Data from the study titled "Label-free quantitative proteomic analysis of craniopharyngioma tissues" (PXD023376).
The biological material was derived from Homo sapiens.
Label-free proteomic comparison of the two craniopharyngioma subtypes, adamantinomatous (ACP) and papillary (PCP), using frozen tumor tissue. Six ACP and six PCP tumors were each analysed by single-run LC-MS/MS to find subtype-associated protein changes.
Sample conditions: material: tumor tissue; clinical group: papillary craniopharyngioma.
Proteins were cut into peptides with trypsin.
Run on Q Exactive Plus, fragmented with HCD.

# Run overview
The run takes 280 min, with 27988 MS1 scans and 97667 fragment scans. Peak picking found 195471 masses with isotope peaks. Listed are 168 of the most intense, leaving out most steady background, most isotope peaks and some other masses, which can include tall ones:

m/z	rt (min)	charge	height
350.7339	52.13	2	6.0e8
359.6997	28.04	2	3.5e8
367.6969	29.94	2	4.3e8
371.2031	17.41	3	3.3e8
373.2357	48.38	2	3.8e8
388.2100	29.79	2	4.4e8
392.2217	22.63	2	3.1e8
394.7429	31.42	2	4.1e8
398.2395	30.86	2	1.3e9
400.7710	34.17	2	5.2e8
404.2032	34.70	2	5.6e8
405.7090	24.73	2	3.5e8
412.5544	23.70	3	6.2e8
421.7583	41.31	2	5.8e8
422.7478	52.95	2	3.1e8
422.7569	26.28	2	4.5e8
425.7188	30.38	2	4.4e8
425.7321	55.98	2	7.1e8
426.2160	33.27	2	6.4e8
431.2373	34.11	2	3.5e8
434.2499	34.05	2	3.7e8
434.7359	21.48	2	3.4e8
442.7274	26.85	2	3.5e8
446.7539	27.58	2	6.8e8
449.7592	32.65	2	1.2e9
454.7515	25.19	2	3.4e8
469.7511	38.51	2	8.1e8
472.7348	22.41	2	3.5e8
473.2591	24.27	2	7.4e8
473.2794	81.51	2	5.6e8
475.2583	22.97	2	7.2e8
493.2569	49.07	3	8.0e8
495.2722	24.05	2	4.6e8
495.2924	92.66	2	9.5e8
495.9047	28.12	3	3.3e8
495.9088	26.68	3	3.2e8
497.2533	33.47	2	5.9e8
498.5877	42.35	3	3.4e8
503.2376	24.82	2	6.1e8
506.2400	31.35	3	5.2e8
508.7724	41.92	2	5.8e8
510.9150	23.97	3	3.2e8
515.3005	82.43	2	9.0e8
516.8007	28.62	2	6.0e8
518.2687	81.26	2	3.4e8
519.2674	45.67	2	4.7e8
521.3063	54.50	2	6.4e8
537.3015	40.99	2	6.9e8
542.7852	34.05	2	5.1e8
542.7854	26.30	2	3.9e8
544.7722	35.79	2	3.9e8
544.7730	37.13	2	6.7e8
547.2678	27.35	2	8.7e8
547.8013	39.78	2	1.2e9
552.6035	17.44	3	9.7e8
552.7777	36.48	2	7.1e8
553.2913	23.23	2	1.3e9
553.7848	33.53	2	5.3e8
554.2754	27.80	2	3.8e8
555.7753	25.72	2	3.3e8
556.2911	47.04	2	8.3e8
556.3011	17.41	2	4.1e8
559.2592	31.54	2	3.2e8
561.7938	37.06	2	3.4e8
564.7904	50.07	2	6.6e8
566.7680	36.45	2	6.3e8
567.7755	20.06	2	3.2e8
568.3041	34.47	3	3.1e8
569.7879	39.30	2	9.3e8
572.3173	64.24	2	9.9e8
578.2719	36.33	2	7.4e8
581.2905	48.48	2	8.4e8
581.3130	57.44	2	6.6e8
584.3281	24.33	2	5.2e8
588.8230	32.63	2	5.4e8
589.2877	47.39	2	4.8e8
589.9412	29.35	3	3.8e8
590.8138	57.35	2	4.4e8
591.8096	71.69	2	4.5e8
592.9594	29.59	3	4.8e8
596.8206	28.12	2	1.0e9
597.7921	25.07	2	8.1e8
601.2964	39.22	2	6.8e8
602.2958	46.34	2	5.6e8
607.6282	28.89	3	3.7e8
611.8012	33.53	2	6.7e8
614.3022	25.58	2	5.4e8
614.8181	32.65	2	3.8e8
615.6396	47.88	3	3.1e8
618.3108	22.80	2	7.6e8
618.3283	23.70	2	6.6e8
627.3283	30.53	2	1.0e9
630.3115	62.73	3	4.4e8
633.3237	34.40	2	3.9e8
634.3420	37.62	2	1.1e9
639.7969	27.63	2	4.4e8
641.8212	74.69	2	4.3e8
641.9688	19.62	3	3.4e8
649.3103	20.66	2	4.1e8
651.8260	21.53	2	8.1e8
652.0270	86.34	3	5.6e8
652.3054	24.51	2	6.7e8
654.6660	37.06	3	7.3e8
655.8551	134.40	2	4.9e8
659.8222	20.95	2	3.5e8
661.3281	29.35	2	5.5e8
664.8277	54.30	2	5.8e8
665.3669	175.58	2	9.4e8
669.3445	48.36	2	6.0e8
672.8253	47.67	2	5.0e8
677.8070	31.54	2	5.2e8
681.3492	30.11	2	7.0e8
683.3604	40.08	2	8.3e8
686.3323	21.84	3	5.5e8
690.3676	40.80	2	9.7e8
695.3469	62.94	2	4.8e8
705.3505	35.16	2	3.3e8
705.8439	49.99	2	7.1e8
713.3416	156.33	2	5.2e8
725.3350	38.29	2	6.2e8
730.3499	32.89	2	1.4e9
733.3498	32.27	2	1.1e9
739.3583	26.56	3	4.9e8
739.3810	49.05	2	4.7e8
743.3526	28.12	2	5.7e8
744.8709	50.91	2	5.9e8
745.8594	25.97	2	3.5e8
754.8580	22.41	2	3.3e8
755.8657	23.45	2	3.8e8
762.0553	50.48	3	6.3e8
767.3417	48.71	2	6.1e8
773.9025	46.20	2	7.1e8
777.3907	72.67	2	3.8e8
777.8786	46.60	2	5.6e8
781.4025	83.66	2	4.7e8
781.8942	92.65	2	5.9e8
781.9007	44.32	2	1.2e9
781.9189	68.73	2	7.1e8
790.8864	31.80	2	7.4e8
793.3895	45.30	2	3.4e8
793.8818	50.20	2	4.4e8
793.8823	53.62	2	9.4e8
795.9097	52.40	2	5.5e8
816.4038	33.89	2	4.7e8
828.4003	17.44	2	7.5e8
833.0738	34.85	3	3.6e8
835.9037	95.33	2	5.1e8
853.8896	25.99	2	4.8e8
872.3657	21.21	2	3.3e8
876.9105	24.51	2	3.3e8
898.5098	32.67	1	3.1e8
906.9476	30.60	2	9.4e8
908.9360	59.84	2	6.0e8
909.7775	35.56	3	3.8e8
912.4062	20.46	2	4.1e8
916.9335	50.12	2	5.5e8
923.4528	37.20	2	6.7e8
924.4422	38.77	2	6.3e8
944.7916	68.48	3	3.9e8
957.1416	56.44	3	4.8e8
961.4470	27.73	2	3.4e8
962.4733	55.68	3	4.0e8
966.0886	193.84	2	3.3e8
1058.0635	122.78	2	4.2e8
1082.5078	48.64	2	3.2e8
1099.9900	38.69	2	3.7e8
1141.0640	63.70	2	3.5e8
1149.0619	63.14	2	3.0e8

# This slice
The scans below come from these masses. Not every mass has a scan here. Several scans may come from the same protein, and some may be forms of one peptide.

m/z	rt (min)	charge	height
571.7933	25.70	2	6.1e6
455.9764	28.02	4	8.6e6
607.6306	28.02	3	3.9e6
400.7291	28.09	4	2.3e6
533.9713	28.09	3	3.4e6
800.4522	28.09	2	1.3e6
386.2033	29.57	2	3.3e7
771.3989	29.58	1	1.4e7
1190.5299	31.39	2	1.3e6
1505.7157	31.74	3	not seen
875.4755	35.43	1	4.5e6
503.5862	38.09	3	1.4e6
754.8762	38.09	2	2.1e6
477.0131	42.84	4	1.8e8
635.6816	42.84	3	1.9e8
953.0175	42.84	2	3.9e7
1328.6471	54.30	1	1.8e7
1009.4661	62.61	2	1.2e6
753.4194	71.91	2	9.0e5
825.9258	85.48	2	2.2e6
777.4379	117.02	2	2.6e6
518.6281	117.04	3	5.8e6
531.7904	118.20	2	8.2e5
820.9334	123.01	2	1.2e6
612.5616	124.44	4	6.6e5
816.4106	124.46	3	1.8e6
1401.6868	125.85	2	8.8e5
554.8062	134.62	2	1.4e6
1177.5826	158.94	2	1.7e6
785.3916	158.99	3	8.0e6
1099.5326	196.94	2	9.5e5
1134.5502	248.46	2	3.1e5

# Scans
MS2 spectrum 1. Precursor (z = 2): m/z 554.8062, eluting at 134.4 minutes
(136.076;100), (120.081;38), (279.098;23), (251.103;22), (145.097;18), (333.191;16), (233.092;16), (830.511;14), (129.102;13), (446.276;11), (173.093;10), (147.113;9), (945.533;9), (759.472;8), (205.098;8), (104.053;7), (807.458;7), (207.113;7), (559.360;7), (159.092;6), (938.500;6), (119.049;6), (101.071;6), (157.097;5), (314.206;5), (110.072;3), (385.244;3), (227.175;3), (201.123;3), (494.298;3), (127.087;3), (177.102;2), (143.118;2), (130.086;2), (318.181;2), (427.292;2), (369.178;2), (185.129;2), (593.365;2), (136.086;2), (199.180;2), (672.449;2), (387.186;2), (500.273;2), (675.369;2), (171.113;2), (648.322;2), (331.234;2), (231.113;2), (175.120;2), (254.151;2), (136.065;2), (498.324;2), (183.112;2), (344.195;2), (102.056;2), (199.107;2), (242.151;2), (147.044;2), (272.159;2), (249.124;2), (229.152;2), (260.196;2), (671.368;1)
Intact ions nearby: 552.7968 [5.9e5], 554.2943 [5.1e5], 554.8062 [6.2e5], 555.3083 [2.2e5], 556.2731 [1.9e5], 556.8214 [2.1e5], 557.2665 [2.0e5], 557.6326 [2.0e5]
Peak annotations:
147.113	y_1 +K
333.191	y_2 +W
446.276	y_3 +L
559.360	y_4 +L
672.449	y_5 +I
759.472	y_6 +S
830.511	y_7 +A
945.533	y_8 +D
279.098	b_2 +YD
129.102	y_1-H2O
130.086	y_1-NH3
251.103	a_2
183.112	int. SI-H2O
199.180	int. IL-CO
201.123	int. SI
227.175	int. IL
254.151	int. ASI-H2O
272.159	int. ASI
314.206	int. SIL
385.244	int. ASIL
387.186	int. DASI
427.292	int. SILL
136.076	imm(Y)
159.092	imm(W)
Candidate: YDASILLWK [99%]
Source protein: Myelin protein zero-like protein 2 (MPZL2, O60487)

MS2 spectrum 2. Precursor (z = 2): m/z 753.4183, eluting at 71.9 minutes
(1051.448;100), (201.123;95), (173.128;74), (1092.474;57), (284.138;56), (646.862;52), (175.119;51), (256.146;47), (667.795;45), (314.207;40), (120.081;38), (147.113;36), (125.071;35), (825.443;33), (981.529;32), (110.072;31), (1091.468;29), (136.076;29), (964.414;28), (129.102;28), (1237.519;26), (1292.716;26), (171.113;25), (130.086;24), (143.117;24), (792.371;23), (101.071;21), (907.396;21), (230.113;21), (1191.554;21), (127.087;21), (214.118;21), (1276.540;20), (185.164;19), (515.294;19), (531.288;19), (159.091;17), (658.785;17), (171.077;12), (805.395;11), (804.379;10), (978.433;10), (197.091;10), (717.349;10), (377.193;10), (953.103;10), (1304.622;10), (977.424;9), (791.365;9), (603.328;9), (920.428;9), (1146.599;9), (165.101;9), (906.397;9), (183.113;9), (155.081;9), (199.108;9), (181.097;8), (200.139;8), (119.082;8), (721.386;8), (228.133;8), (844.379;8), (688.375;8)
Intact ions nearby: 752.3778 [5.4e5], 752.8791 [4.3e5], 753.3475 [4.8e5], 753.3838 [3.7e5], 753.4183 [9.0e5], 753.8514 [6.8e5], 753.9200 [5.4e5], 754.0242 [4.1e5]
Peak annotations:
147.113	y_1 +K
825.443	y_7
981.529	y_9 +GV
1292.716	y_12 +PTL
646.862	y_12^2
214.118	b_2 +VN
129.102	y_1-H2O
130.086	y_1-NH3
197.091	b_2-NH3
110.072	imm(H)
Candidate: VNPTLGVHEADLLK [75%]
Source protein: NAD(P) transhydrogenase, mitochondrial (NNT, Q13423), if the peptide is right

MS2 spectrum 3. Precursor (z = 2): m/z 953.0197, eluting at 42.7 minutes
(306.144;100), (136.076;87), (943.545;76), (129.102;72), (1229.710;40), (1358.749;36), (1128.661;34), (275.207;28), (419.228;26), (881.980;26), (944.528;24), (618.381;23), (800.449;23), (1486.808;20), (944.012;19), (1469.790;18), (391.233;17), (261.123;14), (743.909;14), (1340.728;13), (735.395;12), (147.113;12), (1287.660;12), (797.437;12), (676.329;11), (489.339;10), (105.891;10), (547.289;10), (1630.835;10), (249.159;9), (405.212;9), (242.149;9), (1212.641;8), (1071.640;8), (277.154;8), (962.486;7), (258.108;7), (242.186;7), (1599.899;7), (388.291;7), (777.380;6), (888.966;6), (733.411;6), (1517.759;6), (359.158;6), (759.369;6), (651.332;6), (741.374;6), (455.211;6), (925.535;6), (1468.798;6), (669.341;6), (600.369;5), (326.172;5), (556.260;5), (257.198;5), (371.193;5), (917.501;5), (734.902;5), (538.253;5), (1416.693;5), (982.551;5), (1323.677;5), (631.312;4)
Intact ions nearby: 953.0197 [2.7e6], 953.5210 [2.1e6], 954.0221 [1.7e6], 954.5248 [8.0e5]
Peak annotations:
147.113	y_1 +K
275.207	y_2 +K
388.291	y_3 +L
489.339	y_4 +T
618.381	y_5 +E
733.411	y_6 +D
943.545	y_8 +PL
1071.640	y_9 +K
1128.661	y_10 +G
1229.710	y_11 +T
1358.749	y_12 +E
1486.808	y_13 +Q
743.909	y_13^2
1599.899	y_14 +L
800.449	y_14^2
881.980	y_15^2 +Y
917.501	y_16^2 +A
306.144	b_3 +AAY
419.228	b_4 +L
547.289	b_5 +Q
676.329	b_6 +E
777.380	b_7 +T
962.486	b_9 +GK
1287.660	b_12 +PLD
1416.693	b_13 +E
1517.759	b_14 +T
1630.835	b_15 +L
129.102	y_1-H2O
257.198	y_2-H2O
600.369	y_5-H2O
925.535	y_8-H2O
1468.798	y_13-H2O
1469.790	y_13-NH3
734.902	y_13-H2O^2
735.395	y_13-NH3^2
391.233	a_4
944.012	p-H2O^2
242.149	int. LQ
242.186	int. LK
249.159	int. YL-CO
258.108	int. QE
277.154	int. YL
326.172	int. PLD
359.158	int. QET
371.193	int. LQE
405.212	int. YLQ
455.211	int. PLDE
556.260	int. PLDET
669.341	int. PLDETL
136.076	imm(Y)
Candidate: AAYLQETGKPLDETLKK [99%]
Source protein: Annexin A1 (ANXA1, P04083)

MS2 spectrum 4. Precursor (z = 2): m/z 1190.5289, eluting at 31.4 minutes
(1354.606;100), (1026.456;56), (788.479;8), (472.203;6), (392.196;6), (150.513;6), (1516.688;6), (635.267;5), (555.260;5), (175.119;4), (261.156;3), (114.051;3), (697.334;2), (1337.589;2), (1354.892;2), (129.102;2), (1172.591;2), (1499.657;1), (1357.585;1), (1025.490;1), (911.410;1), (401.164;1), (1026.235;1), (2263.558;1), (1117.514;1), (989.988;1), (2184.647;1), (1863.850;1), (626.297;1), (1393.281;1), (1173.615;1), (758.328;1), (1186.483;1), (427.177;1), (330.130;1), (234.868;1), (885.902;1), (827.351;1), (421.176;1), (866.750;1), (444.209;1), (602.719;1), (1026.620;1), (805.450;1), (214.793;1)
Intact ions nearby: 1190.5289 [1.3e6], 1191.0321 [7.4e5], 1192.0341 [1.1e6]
Peak annotations: none made
Candidate: unknown

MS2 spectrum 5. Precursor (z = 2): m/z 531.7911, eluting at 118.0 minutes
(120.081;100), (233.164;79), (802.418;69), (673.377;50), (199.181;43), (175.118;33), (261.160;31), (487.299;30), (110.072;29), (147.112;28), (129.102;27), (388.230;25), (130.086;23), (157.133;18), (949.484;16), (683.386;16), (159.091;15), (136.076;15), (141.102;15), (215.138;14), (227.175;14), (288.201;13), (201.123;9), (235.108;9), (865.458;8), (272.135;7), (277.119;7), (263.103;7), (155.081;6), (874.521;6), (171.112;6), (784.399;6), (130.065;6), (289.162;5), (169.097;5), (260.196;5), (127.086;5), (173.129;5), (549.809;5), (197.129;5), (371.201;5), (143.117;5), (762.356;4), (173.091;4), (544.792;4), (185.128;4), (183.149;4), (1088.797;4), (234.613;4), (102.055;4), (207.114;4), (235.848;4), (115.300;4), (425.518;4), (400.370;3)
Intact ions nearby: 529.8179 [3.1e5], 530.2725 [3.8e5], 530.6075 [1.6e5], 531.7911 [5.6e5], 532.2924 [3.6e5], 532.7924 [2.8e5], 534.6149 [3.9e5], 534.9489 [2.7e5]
Peak annotations:
175.118	y_1 +R
289.162	y_2 +N
388.230	y_3 +V
487.299	y_4 +V
673.377	y_5 +W
802.418	y_6 +E
949.484	y_7 +F
261.160	b_2 +LF
272.135	y_2-NH3
371.201	y_3-NH3
233.164	a_2
277.119	int. FE
102.055	imm(E)
120.081	imm(F)
159.091	imm(W)
Candidate: LFEWVVNR [99%]
Source protein: Unconventional myosin-Ig (MYO1G, B0I1T2)

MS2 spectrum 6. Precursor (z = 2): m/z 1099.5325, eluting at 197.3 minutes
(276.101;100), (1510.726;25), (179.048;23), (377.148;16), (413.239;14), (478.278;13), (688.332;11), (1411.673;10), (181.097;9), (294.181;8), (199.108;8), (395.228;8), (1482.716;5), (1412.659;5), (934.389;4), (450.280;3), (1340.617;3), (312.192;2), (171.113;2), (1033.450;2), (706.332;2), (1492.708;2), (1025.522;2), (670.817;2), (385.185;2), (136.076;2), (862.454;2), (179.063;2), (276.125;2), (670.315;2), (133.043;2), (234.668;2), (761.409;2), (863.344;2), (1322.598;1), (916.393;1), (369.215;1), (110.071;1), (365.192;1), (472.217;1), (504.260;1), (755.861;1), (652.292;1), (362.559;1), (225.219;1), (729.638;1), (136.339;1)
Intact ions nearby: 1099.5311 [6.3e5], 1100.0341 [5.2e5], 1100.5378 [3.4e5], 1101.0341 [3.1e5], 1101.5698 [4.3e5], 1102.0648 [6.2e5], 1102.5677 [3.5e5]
Peak annotations:
179.048	y_1 +C[+57.0215]
276.101	y_2 +P
377.148	y_3 +T
688.332	y_6 +PTL
365.192	b_4
478.278	b_5 +I
761.409	b_7 +PW
862.454	b_8 +T
1025.522	b_9 +Y
1340.617	b_12 +AED
670.817	b_12^2
1411.673	b_13 +A
706.332	b_13^2
1510.726	b_14 +V
755.861	b_14^2
472.217	y_4-H2O
670.315	y_6-H2O
1322.598	b_12-H2O
1492.708	b_14-H2O
450.280	a_5
171.113	int. LG
181.097	int. PT-H2O
199.108	int. PT
294.181	int. PTL-H2O
312.192	int. PTL
369.215	int. AVPT
385.185	int. PWT
413.239	int. PTLT
110.071	imm(H)
133.043	imm(C(cam))
136.076	imm(Y)
Candidate: HLGGIPWTYAEDAVPTLTPC[+57.0215] [99%]
Source protein: Cytochrome b-c1 complex subunit 1, mitochondrial (UQCRC1, P31930)

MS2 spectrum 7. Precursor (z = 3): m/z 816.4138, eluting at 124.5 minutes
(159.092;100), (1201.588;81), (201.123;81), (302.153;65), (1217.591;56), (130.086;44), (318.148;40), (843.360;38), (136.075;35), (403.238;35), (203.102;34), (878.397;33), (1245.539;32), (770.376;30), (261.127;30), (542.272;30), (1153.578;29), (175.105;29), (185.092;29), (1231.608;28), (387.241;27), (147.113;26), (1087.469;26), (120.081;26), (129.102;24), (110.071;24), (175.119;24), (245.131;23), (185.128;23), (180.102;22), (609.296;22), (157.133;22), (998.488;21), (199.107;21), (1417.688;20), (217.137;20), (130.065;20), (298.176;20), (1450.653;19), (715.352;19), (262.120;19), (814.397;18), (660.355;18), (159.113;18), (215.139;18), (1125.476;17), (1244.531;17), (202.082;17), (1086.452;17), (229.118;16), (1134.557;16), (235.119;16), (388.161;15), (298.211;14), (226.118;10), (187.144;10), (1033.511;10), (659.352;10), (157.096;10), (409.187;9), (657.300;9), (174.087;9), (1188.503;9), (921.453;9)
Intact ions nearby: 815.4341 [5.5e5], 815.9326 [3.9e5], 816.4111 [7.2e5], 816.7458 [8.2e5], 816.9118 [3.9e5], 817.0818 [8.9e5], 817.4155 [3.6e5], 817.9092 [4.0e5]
Peak annotations:
147.113	y_1 +K
1033.511	y_8
1134.557	y_9 +T
1231.608	y_10 +P
1417.688	y_11 +W
203.102	b_2 +TT
129.102	y_1-H2O
130.086	y_1-NH3
185.092	b_2-H2O
298.176	b_3-H2O
175.105	a_2
657.300	int. PTLTDE
110.071	imm(H)
159.092	imm(W)
Candidate: TTITEPHHIWPTLTDEEWIK [90%]
Source protein: Pre-mRNA-processing-splicing factor 8 (PRPF8, Q6P2Q9)

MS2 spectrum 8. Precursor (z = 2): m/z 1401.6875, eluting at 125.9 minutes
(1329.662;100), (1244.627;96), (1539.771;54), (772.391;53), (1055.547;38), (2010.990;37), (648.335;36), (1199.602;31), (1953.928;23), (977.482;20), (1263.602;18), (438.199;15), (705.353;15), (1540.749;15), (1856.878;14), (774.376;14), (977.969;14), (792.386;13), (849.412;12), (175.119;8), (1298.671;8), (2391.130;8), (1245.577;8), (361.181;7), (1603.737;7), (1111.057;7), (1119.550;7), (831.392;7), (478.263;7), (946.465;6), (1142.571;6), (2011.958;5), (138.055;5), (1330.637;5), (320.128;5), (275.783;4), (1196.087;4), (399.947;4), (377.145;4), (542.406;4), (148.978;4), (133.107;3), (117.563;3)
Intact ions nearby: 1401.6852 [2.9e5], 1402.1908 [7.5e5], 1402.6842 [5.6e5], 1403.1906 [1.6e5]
Peak annotations:
175.119	y_1 +R
361.181	y_3 +GE
772.391	y_7
1055.547	y_10 +P[+15.9949]GL
1142.571	y_11 +S
1199.602	y_12 +G
1298.671	y_13 +V
1539.771	y_16 +P[+15.9949]GA
1856.878	y_19 +P[+15.9949]GF
1953.928	y_20 +P
977.482	y_20^2
2010.990	y_21 +G
1111.057	y_23^2 +PI
1196.087	y_25^2 +P[+15.9949]G
1244.627	y_26^2 +P
1329.662	y_28^2 +P[+15.9949]G
792.386	b_9
849.412	b_10 +G
946.465	b_11 +P
1263.602	b_14 +P[+15.9949]GF
705.353	y_15-NH3^2
774.376	b_9-H2O
831.392	b_10-H2O
1245.577	b_14-H2O
438.199	int. P[+15.9949]GPP[+15.9949]G
478.263	int. PP[+15.9949]GPI
Candidate: GSP[+15.9949]GPP[+15.9949]GPIGPP[+15.9949]GFP[+15.9949]GAVGSP[+15.9949]GLP[+15.9949]GLQGER [35%]
Source protein: Collagen alpha-1(XVI) chain (COL16A1, Q07092), if the peptide is right

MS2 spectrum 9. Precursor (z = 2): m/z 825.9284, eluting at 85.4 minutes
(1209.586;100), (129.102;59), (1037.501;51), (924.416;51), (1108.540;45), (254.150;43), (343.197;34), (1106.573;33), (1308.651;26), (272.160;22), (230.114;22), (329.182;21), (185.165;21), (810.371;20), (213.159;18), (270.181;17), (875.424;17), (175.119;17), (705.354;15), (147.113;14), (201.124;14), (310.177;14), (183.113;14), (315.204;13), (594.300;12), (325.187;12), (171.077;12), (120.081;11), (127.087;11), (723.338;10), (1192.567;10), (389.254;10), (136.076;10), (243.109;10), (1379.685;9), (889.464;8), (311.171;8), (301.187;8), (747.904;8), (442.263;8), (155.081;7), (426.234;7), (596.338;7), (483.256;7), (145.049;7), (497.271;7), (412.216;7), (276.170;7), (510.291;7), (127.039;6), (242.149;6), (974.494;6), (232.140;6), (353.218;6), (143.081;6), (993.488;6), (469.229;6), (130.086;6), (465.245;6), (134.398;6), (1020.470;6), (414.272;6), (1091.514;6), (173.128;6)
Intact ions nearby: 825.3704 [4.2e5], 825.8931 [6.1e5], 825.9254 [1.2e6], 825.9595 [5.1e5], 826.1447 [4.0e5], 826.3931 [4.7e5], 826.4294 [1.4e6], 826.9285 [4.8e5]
Peak annotations:
175.119	y_1 +R
594.300	y_5
723.338	y_6 +E
810.371	y_7 +S
924.416	y_8 +N
1037.501	y_9 +L
1108.540	y_10 +A
1209.586	y_11 +T
1308.651	y_12 +V
1379.685	y_13 +A
201.124	b_2 +LS
272.160	b_3 +A
343.197	b_4 +A
442.263	b_5 +V
1020.470	y_9-NH3
1091.514	y_10-NH3
1192.567	y_11-NH3
183.113	b_2-H2O
254.150	b_3-H2O
325.187	b_4-H2O
596.338	b_7-H2O
173.128	a_2
315.204	a_4
414.272	a_5
143.081	int. AA
230.114	int. SAA
242.149	int. AAV
329.182	int. SAAV
120.081	imm(F)
Candidate: LSAAVTALNSESNFAR [99%]
Source protein: Citrate synthase, mitochondrial (CS, O75390)

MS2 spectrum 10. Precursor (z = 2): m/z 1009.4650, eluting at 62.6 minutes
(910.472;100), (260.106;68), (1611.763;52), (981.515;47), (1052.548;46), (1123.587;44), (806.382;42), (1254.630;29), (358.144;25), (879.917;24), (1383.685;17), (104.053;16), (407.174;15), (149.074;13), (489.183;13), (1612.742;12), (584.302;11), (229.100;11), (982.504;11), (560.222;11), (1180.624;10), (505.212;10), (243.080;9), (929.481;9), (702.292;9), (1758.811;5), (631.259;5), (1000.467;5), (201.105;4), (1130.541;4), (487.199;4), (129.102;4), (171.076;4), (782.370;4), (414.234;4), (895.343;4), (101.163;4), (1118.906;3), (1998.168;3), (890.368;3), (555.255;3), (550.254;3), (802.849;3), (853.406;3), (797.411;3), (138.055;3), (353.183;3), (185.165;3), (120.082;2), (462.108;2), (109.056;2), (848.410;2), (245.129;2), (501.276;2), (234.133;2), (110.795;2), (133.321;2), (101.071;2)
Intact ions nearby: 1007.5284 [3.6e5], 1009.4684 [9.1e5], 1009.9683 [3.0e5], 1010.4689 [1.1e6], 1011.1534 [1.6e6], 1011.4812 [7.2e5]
Peak annotations:
414.234	y_4
584.302	y_6 +P[+15.9949]G
910.472	y_9 +P[+15.9949]GR
981.515	y_10 +A
1052.548	y_11 +A
1123.587	y_12 +A
1254.630	y_13 +M
1383.685	y_14 +E
1611.763	y_16 +PM
806.382	y_16^2
1758.811	y_17 +F
879.917	y_17^2
260.106	b_2 +MQ
407.174	b_3 +F
895.343	b_7
802.849	b_15^2
129.102	y_1-H2O
243.080	b_2-NH3
487.199	b_4-NH3
1000.467	p-H2O^2
171.076	int. P[+15.9949]G
201.105	int. PM-CO
229.100	int. PM
245.129	int. FP
358.144	int. PME
489.183	int. PMEM
505.212	int. FPME
560.222	int. PMEMA
631.259	int. PMEMAA
101.071	imm(Q)
104.053	imm(M)
120.082	imm(F)
Candidate: MQFPMEMAAAP[+15.9949]GRP[+15.9949]GPP[+15.9949]GK [70%]
Source protein: Collagen alpha-1(XVI) chain (COL16A1, Q07092), if the peptide is right

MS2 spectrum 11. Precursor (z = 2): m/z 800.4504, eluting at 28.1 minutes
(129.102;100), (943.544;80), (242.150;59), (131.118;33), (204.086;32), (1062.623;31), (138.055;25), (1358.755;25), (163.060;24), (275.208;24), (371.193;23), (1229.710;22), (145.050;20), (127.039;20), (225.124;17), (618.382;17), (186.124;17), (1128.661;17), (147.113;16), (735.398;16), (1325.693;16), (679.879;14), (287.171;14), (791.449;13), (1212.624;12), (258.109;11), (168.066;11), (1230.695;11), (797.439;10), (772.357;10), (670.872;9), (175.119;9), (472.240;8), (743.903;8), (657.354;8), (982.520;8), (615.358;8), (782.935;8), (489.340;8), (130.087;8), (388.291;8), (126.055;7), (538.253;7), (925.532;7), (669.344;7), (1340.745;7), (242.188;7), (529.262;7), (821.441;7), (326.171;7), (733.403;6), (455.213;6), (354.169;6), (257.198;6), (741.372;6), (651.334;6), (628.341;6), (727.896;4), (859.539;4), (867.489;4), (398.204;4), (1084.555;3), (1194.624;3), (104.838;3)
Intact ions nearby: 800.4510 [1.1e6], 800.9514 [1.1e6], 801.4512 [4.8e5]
Compared with scan 3, the neutral mass is about 305.14 Da lighter. Shared peaks include that scan's y_4, y_5, y_6, y_8, y_10, y_11, y_12 and y_13^2. Shifted by that mass: scan 3's b_5 to 242.150 (b_2 here), b_6 to 371.193 (b_3 here), b_7 to 472.240 (b_4 here), b_9 to 657.354 (b_6 here), b_12 to 982.520 (b_9 here).
Peak annotations:
147.113	y_1 +K
275.208	y_2 +K
388.291	y_3 +L
489.340	y_4 +T
618.382	y_5 +E
733.403	y_6 +D
943.544	y_8 +PL
1128.661	y_10 +GK
1229.710	y_11 +T
615.358	y_11^2
1358.755	y_12 +E
679.879	y_12^2
743.903	y_13^2 +Q
242.150	b_2 +LQ
371.193	b_3 +E
472.240	b_4 +T
529.262	b_5 +G
657.354	b_6 +K
867.489	b_8 +PL
982.520	b_9 +D
1325.693	b_12 +ETL
129.102	y_1-H2O
130.087	y_1-NH3
257.198	y_2-H2O
925.532	y_8-H2O
1340.745	y_12-H2O
670.872	y_12-H2O^2
735.398	y_13-NH3^2
225.124	b_2-NH3
354.169	b_3-NH3
455.213	b_4-NH3
791.449	p-H2O^2
186.124	int. GK
242.188	int. LK
258.109	int. QE
287.171	int. TGK
326.171	int. PLD
669.344	int. PLDETL
Candidate: LQETGKPLDETLKK [99%]
Source protein: Annexin A1 (ANXA1, P04083)

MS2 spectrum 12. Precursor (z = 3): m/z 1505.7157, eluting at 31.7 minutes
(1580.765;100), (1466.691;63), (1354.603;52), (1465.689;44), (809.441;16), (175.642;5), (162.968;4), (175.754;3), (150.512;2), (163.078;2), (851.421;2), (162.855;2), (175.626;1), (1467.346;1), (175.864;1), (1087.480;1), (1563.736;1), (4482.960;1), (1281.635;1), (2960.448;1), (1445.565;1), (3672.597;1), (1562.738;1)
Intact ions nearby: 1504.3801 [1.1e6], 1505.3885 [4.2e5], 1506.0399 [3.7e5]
Peak annotations:
1466.691	y_12
1563.736	y_13-H2O
Candidate: VIEVSLPHTSYSIVC[+57.0215]YHVLC[+57.0215]TSEVASN[+0.9840]M[+15.9949]ARFDGLQYGHR as its M+2 isotope [30%]; alternatively VIEVSLP[+15.9949]HTSYSIVC[+57.0215]YHVLC[+57.0215]TSEVASNMARFDGLQYGHR as its M+3 isotope [10%]; alternatively VIEVSLPHTSYSIVC[+57.0215]YHVLC[+57.0215]TSEVASNM[+15.9949]ARFDGLQYGHR as its M+3 isotope [10%]; alternatively VIEVSLPHTSYSIVC[+57.0215]YHVLC[+57.0215]TSEVASNM[+15.9949]ARFDGLQ[+0.9840]YGHR as its M+2 isotope [5%]
Source protein: Glutamyl-tRNA(Gln) amidotransferase subunit A, mitochondrial (QRSL1, Q9H0R6), if the peptide is right

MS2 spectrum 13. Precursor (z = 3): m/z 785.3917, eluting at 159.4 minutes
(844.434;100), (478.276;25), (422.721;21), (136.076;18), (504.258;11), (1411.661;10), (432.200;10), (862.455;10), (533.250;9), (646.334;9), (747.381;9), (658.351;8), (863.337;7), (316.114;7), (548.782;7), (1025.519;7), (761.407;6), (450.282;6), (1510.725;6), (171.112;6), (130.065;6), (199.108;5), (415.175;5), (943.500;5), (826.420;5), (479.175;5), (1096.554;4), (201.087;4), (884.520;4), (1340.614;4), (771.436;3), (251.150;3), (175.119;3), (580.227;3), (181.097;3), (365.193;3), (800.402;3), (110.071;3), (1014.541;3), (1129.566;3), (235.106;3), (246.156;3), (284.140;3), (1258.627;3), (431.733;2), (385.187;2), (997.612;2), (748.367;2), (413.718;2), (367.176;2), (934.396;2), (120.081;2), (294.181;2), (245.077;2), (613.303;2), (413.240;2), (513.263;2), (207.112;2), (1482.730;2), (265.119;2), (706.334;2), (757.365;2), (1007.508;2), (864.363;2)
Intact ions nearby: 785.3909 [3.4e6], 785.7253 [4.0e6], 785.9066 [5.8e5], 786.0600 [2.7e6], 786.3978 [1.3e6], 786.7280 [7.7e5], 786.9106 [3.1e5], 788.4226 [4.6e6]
Compared with scan 6, the neutral mass is about 156.10 Da heavier. Shared peaks include scan 6's b_5, b_7, b_8, b_9, b_12, b_13, b_13^2 and b_14. Shifted by that mass: that scan's y_2 to 432.200 (y_3 here), y_3 to 533.250 (y_4 here), y_6 to 844.434 (y_7 here).
Peak annotations:
175.119	y_1 +R
432.200	y_3 +PC[+57.0215]
533.250	y_4 +T
646.334	y_5 +L
747.381	y_6 +T
844.434	y_7 +P
422.721	y_7^2
943.500	y_8 +V
1014.541	y_9 +A
1129.566	y_10 +D
251.150	b_2 +HL
365.193	b_4 +GG
478.276	b_5 +I
761.407	b_7 +PW
862.455	b_8 +T
431.733	b_8^2
1025.519	b_9 +Y
513.263	b_9^2
1096.554	b_10 +A
548.782	b_10^2
613.303	b_11^2 +E
1340.614	b_12 +D
1411.661	b_13 +A
706.334	b_13^2
1510.725	b_14 +V
415.175	y_3-NH3
826.420	y_7-H2O
413.718	y_7-H2O^2
1007.508	b_9-H2O
504.258	b_9-H2O^2
450.282	a_5
1482.730	a_14
171.112	int. LG
181.097	int. PT-H2O
199.108	int. PT
201.087	int. AE
207.112	int. YA-CO
235.106	int. YA
245.077	int. ED
265.119	int. TY
284.140	int. PW
316.114	int. AED
367.176	int. PWT-H2O
385.187	int. PWT
413.240	int. PTLT
479.175	int. YAED
110.071	imm(H)
136.076	imm(Y)
Candidate: HLGGIPWTYAEDAVPTLTPC[+57.0215]R [99%]
Source protein: Cytochrome b-c1 complex subunit 1, mitochondrial (UQCRC1, P31930)

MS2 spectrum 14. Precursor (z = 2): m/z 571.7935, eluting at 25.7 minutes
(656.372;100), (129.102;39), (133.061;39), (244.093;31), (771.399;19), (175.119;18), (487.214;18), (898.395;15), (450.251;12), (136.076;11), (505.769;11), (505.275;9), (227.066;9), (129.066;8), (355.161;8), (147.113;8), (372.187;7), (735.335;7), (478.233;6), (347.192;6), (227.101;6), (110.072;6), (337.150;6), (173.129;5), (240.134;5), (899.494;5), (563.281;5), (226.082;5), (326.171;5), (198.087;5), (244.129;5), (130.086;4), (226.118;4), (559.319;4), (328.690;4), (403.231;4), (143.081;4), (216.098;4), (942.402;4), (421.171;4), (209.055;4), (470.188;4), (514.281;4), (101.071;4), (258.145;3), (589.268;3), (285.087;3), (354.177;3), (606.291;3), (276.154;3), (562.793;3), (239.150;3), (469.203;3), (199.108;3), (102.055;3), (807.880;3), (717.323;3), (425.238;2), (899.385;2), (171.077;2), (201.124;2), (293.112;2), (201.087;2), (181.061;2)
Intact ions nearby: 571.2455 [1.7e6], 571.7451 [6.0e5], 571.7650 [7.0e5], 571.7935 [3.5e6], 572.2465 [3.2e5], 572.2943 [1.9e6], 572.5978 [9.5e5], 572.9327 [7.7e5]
Peak annotations:
175.119	y_1 +R
403.231	y_3 +LD
559.319	y_5 +GV
656.372	y_6 +P
328.690	y_6^2
771.399	y_7 +D
899.494	y_8 +K
450.251	y_8^2
514.281	y_9^2 +Q
244.093	b_2 +N[+0.9840]Q
372.187	b_3 +K
487.214	b_4 +D
505.275	y_9-H2O^2
505.769	y_9-NH3^2
226.082	b_2-H2O
227.066	b_2-NH3
354.177	b_3-H2O
355.161	b_3-NH3
469.203	b_4-H2O
470.188	b_4-NH3
216.098	a_2
562.793	p-H2O^2
563.281	p-NH3^2
244.129	int. KD
101.071	imm(Q)
Candidate: N[+0.9840]QKDPGVLDR [95%]
Source protein: Protein S100-A11 (S100A11, P31949)

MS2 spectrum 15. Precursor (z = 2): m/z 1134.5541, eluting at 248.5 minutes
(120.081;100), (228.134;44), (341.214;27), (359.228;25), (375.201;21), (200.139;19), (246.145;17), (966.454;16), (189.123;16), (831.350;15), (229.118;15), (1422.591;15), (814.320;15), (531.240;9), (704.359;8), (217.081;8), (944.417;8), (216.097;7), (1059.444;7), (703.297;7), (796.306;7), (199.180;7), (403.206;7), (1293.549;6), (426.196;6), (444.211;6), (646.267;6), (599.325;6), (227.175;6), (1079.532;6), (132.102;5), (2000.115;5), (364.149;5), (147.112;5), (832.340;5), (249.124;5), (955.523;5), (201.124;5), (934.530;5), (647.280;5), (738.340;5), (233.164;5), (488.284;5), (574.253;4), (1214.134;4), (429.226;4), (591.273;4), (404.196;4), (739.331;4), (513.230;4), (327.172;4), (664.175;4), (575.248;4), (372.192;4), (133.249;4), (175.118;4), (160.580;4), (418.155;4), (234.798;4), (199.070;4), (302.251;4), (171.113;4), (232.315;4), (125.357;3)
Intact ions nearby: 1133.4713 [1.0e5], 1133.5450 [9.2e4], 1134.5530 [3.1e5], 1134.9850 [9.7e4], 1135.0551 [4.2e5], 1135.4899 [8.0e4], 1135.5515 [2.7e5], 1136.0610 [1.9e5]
Peak annotations:
132.102	y_1 +L
189.123	y_2 +G
246.145	y_3 +G
359.228	y_4 +I
229.118	b_2 +LD
444.211	b_4 +TN
531.240	b_5 +S
646.267	b_6 +D
703.297	b_7 +G
831.350	b_8 +Q
944.417	b_9 +L
1059.444	b_10 +D
1293.549	b_12 +FS
1422.591	b_13 +E
171.113	y_2-H2O
228.134	y_3-H2O
426.196	b_4-H2O
513.230	b_5-H2O
814.320	b_8-NH3
201.124	a_2
199.070	int. DT-H2O
199.180	int. LI-CO
216.097	int. TN
217.081	int. DT
227.175	int. LI
364.149	int. FSE
375.201	int. FLN
418.155	int. DTNS
488.284	int. FLNL
120.081	imm(F)
Candidate: LDTNSDGQLDFSEFLNLIGGL [99%]
Source protein: Protein S100-A11 (S100A11, P31949)

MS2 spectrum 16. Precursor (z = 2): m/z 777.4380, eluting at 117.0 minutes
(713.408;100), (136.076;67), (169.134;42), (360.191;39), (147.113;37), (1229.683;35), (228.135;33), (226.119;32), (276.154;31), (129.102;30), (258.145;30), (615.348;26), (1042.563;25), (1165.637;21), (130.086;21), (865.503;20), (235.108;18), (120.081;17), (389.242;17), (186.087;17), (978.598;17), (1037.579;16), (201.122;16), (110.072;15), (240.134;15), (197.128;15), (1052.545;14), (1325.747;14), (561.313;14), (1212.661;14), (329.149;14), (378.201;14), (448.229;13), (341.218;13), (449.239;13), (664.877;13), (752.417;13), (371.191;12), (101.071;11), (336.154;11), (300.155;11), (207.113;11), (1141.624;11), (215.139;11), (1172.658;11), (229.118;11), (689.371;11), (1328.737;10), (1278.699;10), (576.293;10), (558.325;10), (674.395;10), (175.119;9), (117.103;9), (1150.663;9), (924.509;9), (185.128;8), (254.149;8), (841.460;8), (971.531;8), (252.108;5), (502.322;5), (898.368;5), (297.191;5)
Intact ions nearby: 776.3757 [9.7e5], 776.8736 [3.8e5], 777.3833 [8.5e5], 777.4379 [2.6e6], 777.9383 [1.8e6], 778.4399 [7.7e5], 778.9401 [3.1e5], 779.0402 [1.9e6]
Peak annotations:
147.113	y_1 +K
276.154	y_2 +E
389.242	y_3 +L
502.322	y_4 +L
752.417	y_6 +SY
865.503	y_7 +L
978.598	y_8 +I
558.325	y_9^2 +H
1172.658	y_10 +G
1229.683	y_11 +G
615.348	y_11^2
1328.737	y_12 +V
664.877	y_12^2
713.408	y_13^2 +P
226.119	b_3 +GAP
576.293	b_7
689.371	b_8 +I
1052.545	b_11 +LSY
1165.637	b_12 +L
1278.699	b_13 +L
129.102	y_1-H2O
130.086	y_1-NH3
258.145	y_2-H2O
1212.661	y_11-NH3
101.071	a_2
169.134	int. PV-CO
197.128	int. PV
201.122	int. LS
252.108	int. GGH
254.149	int. PVG
448.229	int. PVGGH
561.313	int. PVGGHI
110.072	imm(H)
136.076	imm(Y)
Candidate: GAPVGGHILSYLLEK [99%]
Source protein: Unconventional myosin-Ic (MYO1C, O00159)

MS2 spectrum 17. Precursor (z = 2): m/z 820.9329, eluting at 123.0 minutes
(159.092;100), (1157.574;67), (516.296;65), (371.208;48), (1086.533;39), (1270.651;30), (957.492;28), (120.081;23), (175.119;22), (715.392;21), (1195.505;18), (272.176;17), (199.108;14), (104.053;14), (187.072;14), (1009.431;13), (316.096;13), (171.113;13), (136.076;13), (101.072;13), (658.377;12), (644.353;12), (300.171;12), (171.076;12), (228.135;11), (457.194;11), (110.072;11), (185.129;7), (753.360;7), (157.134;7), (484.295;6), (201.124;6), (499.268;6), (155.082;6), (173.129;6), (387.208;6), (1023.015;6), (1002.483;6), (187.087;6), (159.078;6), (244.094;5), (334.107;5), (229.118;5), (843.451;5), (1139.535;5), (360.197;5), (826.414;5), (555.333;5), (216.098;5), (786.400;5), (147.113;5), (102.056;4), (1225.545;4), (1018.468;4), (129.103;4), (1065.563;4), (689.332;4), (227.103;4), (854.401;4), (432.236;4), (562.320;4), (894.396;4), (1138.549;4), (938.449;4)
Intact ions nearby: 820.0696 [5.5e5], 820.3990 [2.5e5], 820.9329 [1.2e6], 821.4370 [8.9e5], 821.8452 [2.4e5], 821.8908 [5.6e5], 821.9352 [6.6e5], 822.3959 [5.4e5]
Peak annotations:
175.119	y_1 +R
516.296	y_4 +PML
644.353	y_5 +Q
715.392	y_6 +A
843.451	y_7 +Q
957.492	y_8 +N
1086.533	y_9 +E
1157.574	y_10 +A
1270.651	y_11 +L
185.129	b_2 +AL
371.208	b_3 +W
484.295	b_4 +L
555.333	b_5 +A
499.268	y_4-NH3
157.134	a_2
216.098	int. EN-CO
244.094	int. EN
272.176	int. LW-CO
300.171	int. LW
101.072	imm(Q)
102.056	imm(E)
104.053	imm(M)
159.092	imm(W)
Candidate: ALWLAENQAQPMLR [99%]
Source protein: Protein scribble homolog (SCRIB, Q14160)
Another precursor seems to contribute: DSMIWDC[+57.0215]TC[+57.0215]IGAGR/2 at m/z 821.34, with b_3 334.107, y_4 360.197, y_8 894.396, y_10 1195.505

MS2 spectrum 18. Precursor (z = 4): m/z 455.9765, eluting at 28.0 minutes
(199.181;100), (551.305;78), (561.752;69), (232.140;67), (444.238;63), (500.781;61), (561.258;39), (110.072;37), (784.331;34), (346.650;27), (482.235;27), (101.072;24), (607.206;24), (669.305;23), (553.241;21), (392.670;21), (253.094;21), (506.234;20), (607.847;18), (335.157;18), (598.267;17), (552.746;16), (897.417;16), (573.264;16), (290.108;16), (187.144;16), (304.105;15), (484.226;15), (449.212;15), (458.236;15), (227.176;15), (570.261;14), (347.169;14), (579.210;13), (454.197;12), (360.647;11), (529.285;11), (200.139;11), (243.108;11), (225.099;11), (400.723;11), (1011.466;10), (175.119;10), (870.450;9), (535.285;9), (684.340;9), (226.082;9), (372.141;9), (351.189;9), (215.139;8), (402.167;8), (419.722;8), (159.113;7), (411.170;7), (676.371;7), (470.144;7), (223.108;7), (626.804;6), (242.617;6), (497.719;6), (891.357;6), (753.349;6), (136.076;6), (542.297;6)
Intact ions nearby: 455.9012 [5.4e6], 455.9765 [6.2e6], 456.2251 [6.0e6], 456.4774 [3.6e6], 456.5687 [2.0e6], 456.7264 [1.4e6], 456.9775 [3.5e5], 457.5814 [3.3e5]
Peak annotations:
175.119	y_1 +R
232.140	y_2 +G
458.236	y_4 +PE
351.189	y_6^2 +SR
400.723	y_7^2 +V
444.238	y_8^2 +S
500.781	y_9^2 +L
551.305	y_10^2 +T
607.847	y_11^2 +L
676.371	y_12^2 +H
535.285	y_14^3 +HD
470.144	b_4
607.206	b_5 +H
304.105	b_5^2
360.647	b_6^2 +L
411.170	b_7^2 +T
684.340	y_6-NH3
870.450	y_8-NH3
542.297	y_10-H2O^2
402.167	b_7-H2O^2
579.210	a_5
110.072	imm(H)
Candidate: GC[+57.0215]HDHLTLSVSRPEGR [99%]
Source protein: PDZ and LIM domain protein 4 (PDLIM4, P50479)
Another precursor seems to contribute: LIQNLDANHDGR/3 at m/z 455.90, with b_2 227.176, y_3 347.169, y_4 484.226, y_5 598.267, y_6 669.305, y_7 784.331, y_8 897.417, y_9 1011.466

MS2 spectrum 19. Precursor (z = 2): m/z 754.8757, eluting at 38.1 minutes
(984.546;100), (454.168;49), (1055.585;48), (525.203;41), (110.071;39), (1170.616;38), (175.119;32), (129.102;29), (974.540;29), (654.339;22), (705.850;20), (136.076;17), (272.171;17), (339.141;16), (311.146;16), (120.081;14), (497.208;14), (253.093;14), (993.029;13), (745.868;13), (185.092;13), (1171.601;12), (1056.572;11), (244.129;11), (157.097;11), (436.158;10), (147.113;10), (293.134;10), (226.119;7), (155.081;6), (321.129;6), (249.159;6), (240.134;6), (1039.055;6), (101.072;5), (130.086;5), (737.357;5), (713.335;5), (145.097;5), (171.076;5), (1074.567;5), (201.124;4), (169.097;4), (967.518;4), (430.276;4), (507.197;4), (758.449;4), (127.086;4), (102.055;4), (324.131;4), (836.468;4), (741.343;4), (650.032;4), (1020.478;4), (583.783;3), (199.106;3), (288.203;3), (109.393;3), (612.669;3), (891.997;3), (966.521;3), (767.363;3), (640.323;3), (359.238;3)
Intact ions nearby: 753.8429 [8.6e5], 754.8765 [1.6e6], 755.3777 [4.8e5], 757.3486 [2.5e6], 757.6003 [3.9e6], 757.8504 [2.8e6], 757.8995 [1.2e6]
Peak annotations:
175.119	y_1 +R
288.203	y_2 +I
359.238	y_3 +A
430.276	y_4 +A
758.449	y_7 +NTL
984.546	y_9 +PE
1055.585	y_10 +A
1170.616	y_11 +D
654.339	y_12^2 +H
339.141	b_4
454.168	b_5 +D
525.203	b_6 +A
967.518	y_9-NH3
321.129	b_4-H2O
436.158	b_5-H2O
507.197	b_6-H2O
311.146	a_4
497.208	a_6
745.868	p-H2O^2
169.097	int. AP
253.093	int. HD
324.131	int. HDA
102.055	imm(E)
110.071	imm(H)
Candidate: GGSHDAPENTLAAIR [99%]
Source protein: Glycerophosphodiester phosphodiesterase 1 (GDE1, Q9NZC3)

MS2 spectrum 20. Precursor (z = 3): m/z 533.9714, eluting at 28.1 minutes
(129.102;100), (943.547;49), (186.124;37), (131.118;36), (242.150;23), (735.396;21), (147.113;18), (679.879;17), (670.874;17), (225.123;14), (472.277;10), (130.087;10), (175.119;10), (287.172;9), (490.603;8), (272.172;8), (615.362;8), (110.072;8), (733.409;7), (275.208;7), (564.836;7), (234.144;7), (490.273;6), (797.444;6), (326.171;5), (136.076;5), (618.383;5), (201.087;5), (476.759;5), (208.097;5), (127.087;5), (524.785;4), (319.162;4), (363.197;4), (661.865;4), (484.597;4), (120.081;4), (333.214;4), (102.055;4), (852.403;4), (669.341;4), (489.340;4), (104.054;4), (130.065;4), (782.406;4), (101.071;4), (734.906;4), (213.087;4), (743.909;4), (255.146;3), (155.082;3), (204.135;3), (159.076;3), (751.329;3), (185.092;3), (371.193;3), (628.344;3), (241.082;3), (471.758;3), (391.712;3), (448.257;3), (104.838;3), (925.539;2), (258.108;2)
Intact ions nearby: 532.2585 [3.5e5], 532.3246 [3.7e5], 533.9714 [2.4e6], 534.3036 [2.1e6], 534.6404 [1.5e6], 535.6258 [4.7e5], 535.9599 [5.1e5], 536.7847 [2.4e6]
The same neutral mass as scan 11, in a different charge state and at about the same time. The peaks in common include scan 11's y_2, y_4, y_5, y_6, y_8, y_11^2, y_12^2 and y_13^2.
Peak annotations:
147.113	y_1 +K
275.208	y_2 +K
489.340	y_4 +TL
618.383	y_5 +E
733.409	y_6 +D
943.547	y_8 +PL
472.277	y_8^2
564.836	y_10^2 +GK
615.362	y_11^2 +T
679.879	y_12^2 +E
743.909	y_13^2 +Q
242.150	b_2 +LQ
371.193	b_3 +E
129.102	y_1-H2O
130.087	y_1-NH3
925.539	y_8-H2O
670.874	y_12-H2O^2
734.906	y_13-H2O^2
735.396	y_13-NH3^2
225.123	b_2-NH3
287.172	int. TGK
326.171	int. PLD
669.341	int. PLDETL
101.071	imm(Q)
102.055	imm(E)
Candidate: LQETGKPLDETLKK [99%]
Source protein: Annexin A1 (ANXA1, P04083)

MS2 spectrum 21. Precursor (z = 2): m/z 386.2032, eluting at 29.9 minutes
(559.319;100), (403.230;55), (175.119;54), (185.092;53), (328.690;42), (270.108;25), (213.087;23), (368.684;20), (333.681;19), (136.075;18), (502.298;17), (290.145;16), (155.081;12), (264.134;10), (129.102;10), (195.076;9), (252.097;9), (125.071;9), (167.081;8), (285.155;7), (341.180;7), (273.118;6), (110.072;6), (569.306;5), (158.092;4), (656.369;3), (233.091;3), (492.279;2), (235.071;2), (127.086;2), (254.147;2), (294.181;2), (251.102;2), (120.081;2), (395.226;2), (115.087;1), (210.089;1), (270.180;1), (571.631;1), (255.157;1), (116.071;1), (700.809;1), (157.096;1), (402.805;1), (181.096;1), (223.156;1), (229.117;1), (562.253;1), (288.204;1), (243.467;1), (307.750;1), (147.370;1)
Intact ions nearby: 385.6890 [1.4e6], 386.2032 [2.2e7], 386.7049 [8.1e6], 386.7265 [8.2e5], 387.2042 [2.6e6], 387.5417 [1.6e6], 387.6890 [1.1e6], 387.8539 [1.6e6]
Relative to scan 14, this peptide measures about 371.18 Da lighter. Shared peaks include that scan's y_1, y_3, y_5, y_6 and y_6^2.
Peak annotations:
175.119	y_1 +R
290.145	y_2 +D
403.230	y_3 +L
502.298	y_4 +V
559.319	y_5 +G
656.369	y_6 +P
328.690	y_6^2
213.087	b_2 +DP
270.108	b_3 +G
158.092	y_1-NH3
273.118	y_2-NH3
195.076	b_2-H2O
252.097	b_3-H2O
185.092	a_2
127.086	int. PG-CO
129.102	int. GV-CO
155.081	int. PG
157.096	int. GV
229.117	int. LD
270.180	int. GVL
Candidate: DPGVLDR [99%]
Source protein: Protein S100-A11 (S100A11, P31949)

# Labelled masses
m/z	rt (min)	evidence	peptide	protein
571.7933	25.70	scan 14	N[+0.9840]QKDPGVLDR	S100A11
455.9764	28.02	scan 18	GC[+57.0215]HDHLTLSVSRPEGR	PDLIM4
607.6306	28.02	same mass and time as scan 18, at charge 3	GC[+57.0215]HDHLTLSVSRPEGR	PDLIM4
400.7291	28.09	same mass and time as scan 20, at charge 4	LQETGKPLDETLKK	ANXA1
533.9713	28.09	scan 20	LQETGKPLDETLKK	ANXA1
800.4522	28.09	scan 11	LQETGKPLDETLKK	ANXA1
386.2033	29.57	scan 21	DPGVLDR	S100A11
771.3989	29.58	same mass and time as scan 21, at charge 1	DPGVLDR	S100A11
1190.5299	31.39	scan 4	no label	-
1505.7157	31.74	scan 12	VIEVSLPHTSYSIVC[+57.0215]YHVLC[+57.0215]TSEVASN[+0.9840]M[+15.9949]ARFDGLQYGHR as its M+2 isotope (only a guess)	QRSL1, if the peptide is right
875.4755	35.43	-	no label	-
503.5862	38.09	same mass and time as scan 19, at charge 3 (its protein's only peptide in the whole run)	GGSHDAPENTLAAIR	GDE1 (rests on one peptide)
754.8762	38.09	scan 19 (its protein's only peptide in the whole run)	GGSHDAPENTLAAIR	GDE1 (rests on one peptide)
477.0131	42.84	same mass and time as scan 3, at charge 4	AAYLQETGKPLDETLKK	ANXA1
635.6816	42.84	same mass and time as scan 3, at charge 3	AAYLQETGKPLDETLKK	ANXA1
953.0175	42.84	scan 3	AAYLQETGKPLDETLKK	ANXA1
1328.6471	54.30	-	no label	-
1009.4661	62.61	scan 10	MQFPMEMAAAP[+15.9949]GRP[+15.9949]GPP[+15.9949]GK (uncertain)	COL16A1, if the peptide is right
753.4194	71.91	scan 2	VNPTLGVHEADLLK (uncertain)	NNT, if the peptide is right
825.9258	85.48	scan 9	LSAAVTALNSESNFAR	CS
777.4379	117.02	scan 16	GAPVGGHILSYLLEK	MYO1C
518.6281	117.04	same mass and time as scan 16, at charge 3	GAPVGGHILSYLLEK	MYO1C
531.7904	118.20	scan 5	LFEWVVNR	MYO1G
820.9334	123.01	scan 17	ALWLAENQAQPMLR	SCRIB
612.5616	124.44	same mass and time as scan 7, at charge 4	TTITEPHHIWPTLTDEEWIK	PRPF8
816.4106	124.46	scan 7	TTITEPHHIWPTLTDEEWIK	PRPF8
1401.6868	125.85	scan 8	GSP[+15.9949]GPP[+15.9949]GPIGPP[+15.9949]GFP[+15.9949]GAVGSP[+15.9949]GLP[+15.9949]GLQGER (only a guess)	COL16A1, if the peptide is right
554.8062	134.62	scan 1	YDASILLWK	MPZL2
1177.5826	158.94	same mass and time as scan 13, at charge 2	HLGGIPWTYAEDAVPTLTPC[+57.0215]R	UQCRC1
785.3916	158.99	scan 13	HLGGIPWTYAEDAVPTLTPC[+57.0215]R	UQCRC1
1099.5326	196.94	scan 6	HLGGIPWTYAEDAVPTLTPC[+57.0215]	UQCRC1
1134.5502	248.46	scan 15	LDTNSDGQLDFSEFLNLIGGL	S100A11

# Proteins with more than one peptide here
- Scans 3, 11 and 20: 2 peptides of Annexin A1 (ANXA1, P04083). These scans cover residues 82-98 of its 346 residues.
- Scans 6 and 13: 2 peptides of Cytochrome b-c1 complex subunit 1, mitochondrial (UQCRC1, P31930). These scans cover residues 249-269 of its 480 residues.
- Scans 14, 15 and 21: 3 peptides of Protein S100-A11 (S100A11, P31949). These scans cover residues 53-62 and 67-87 of its 105 residues.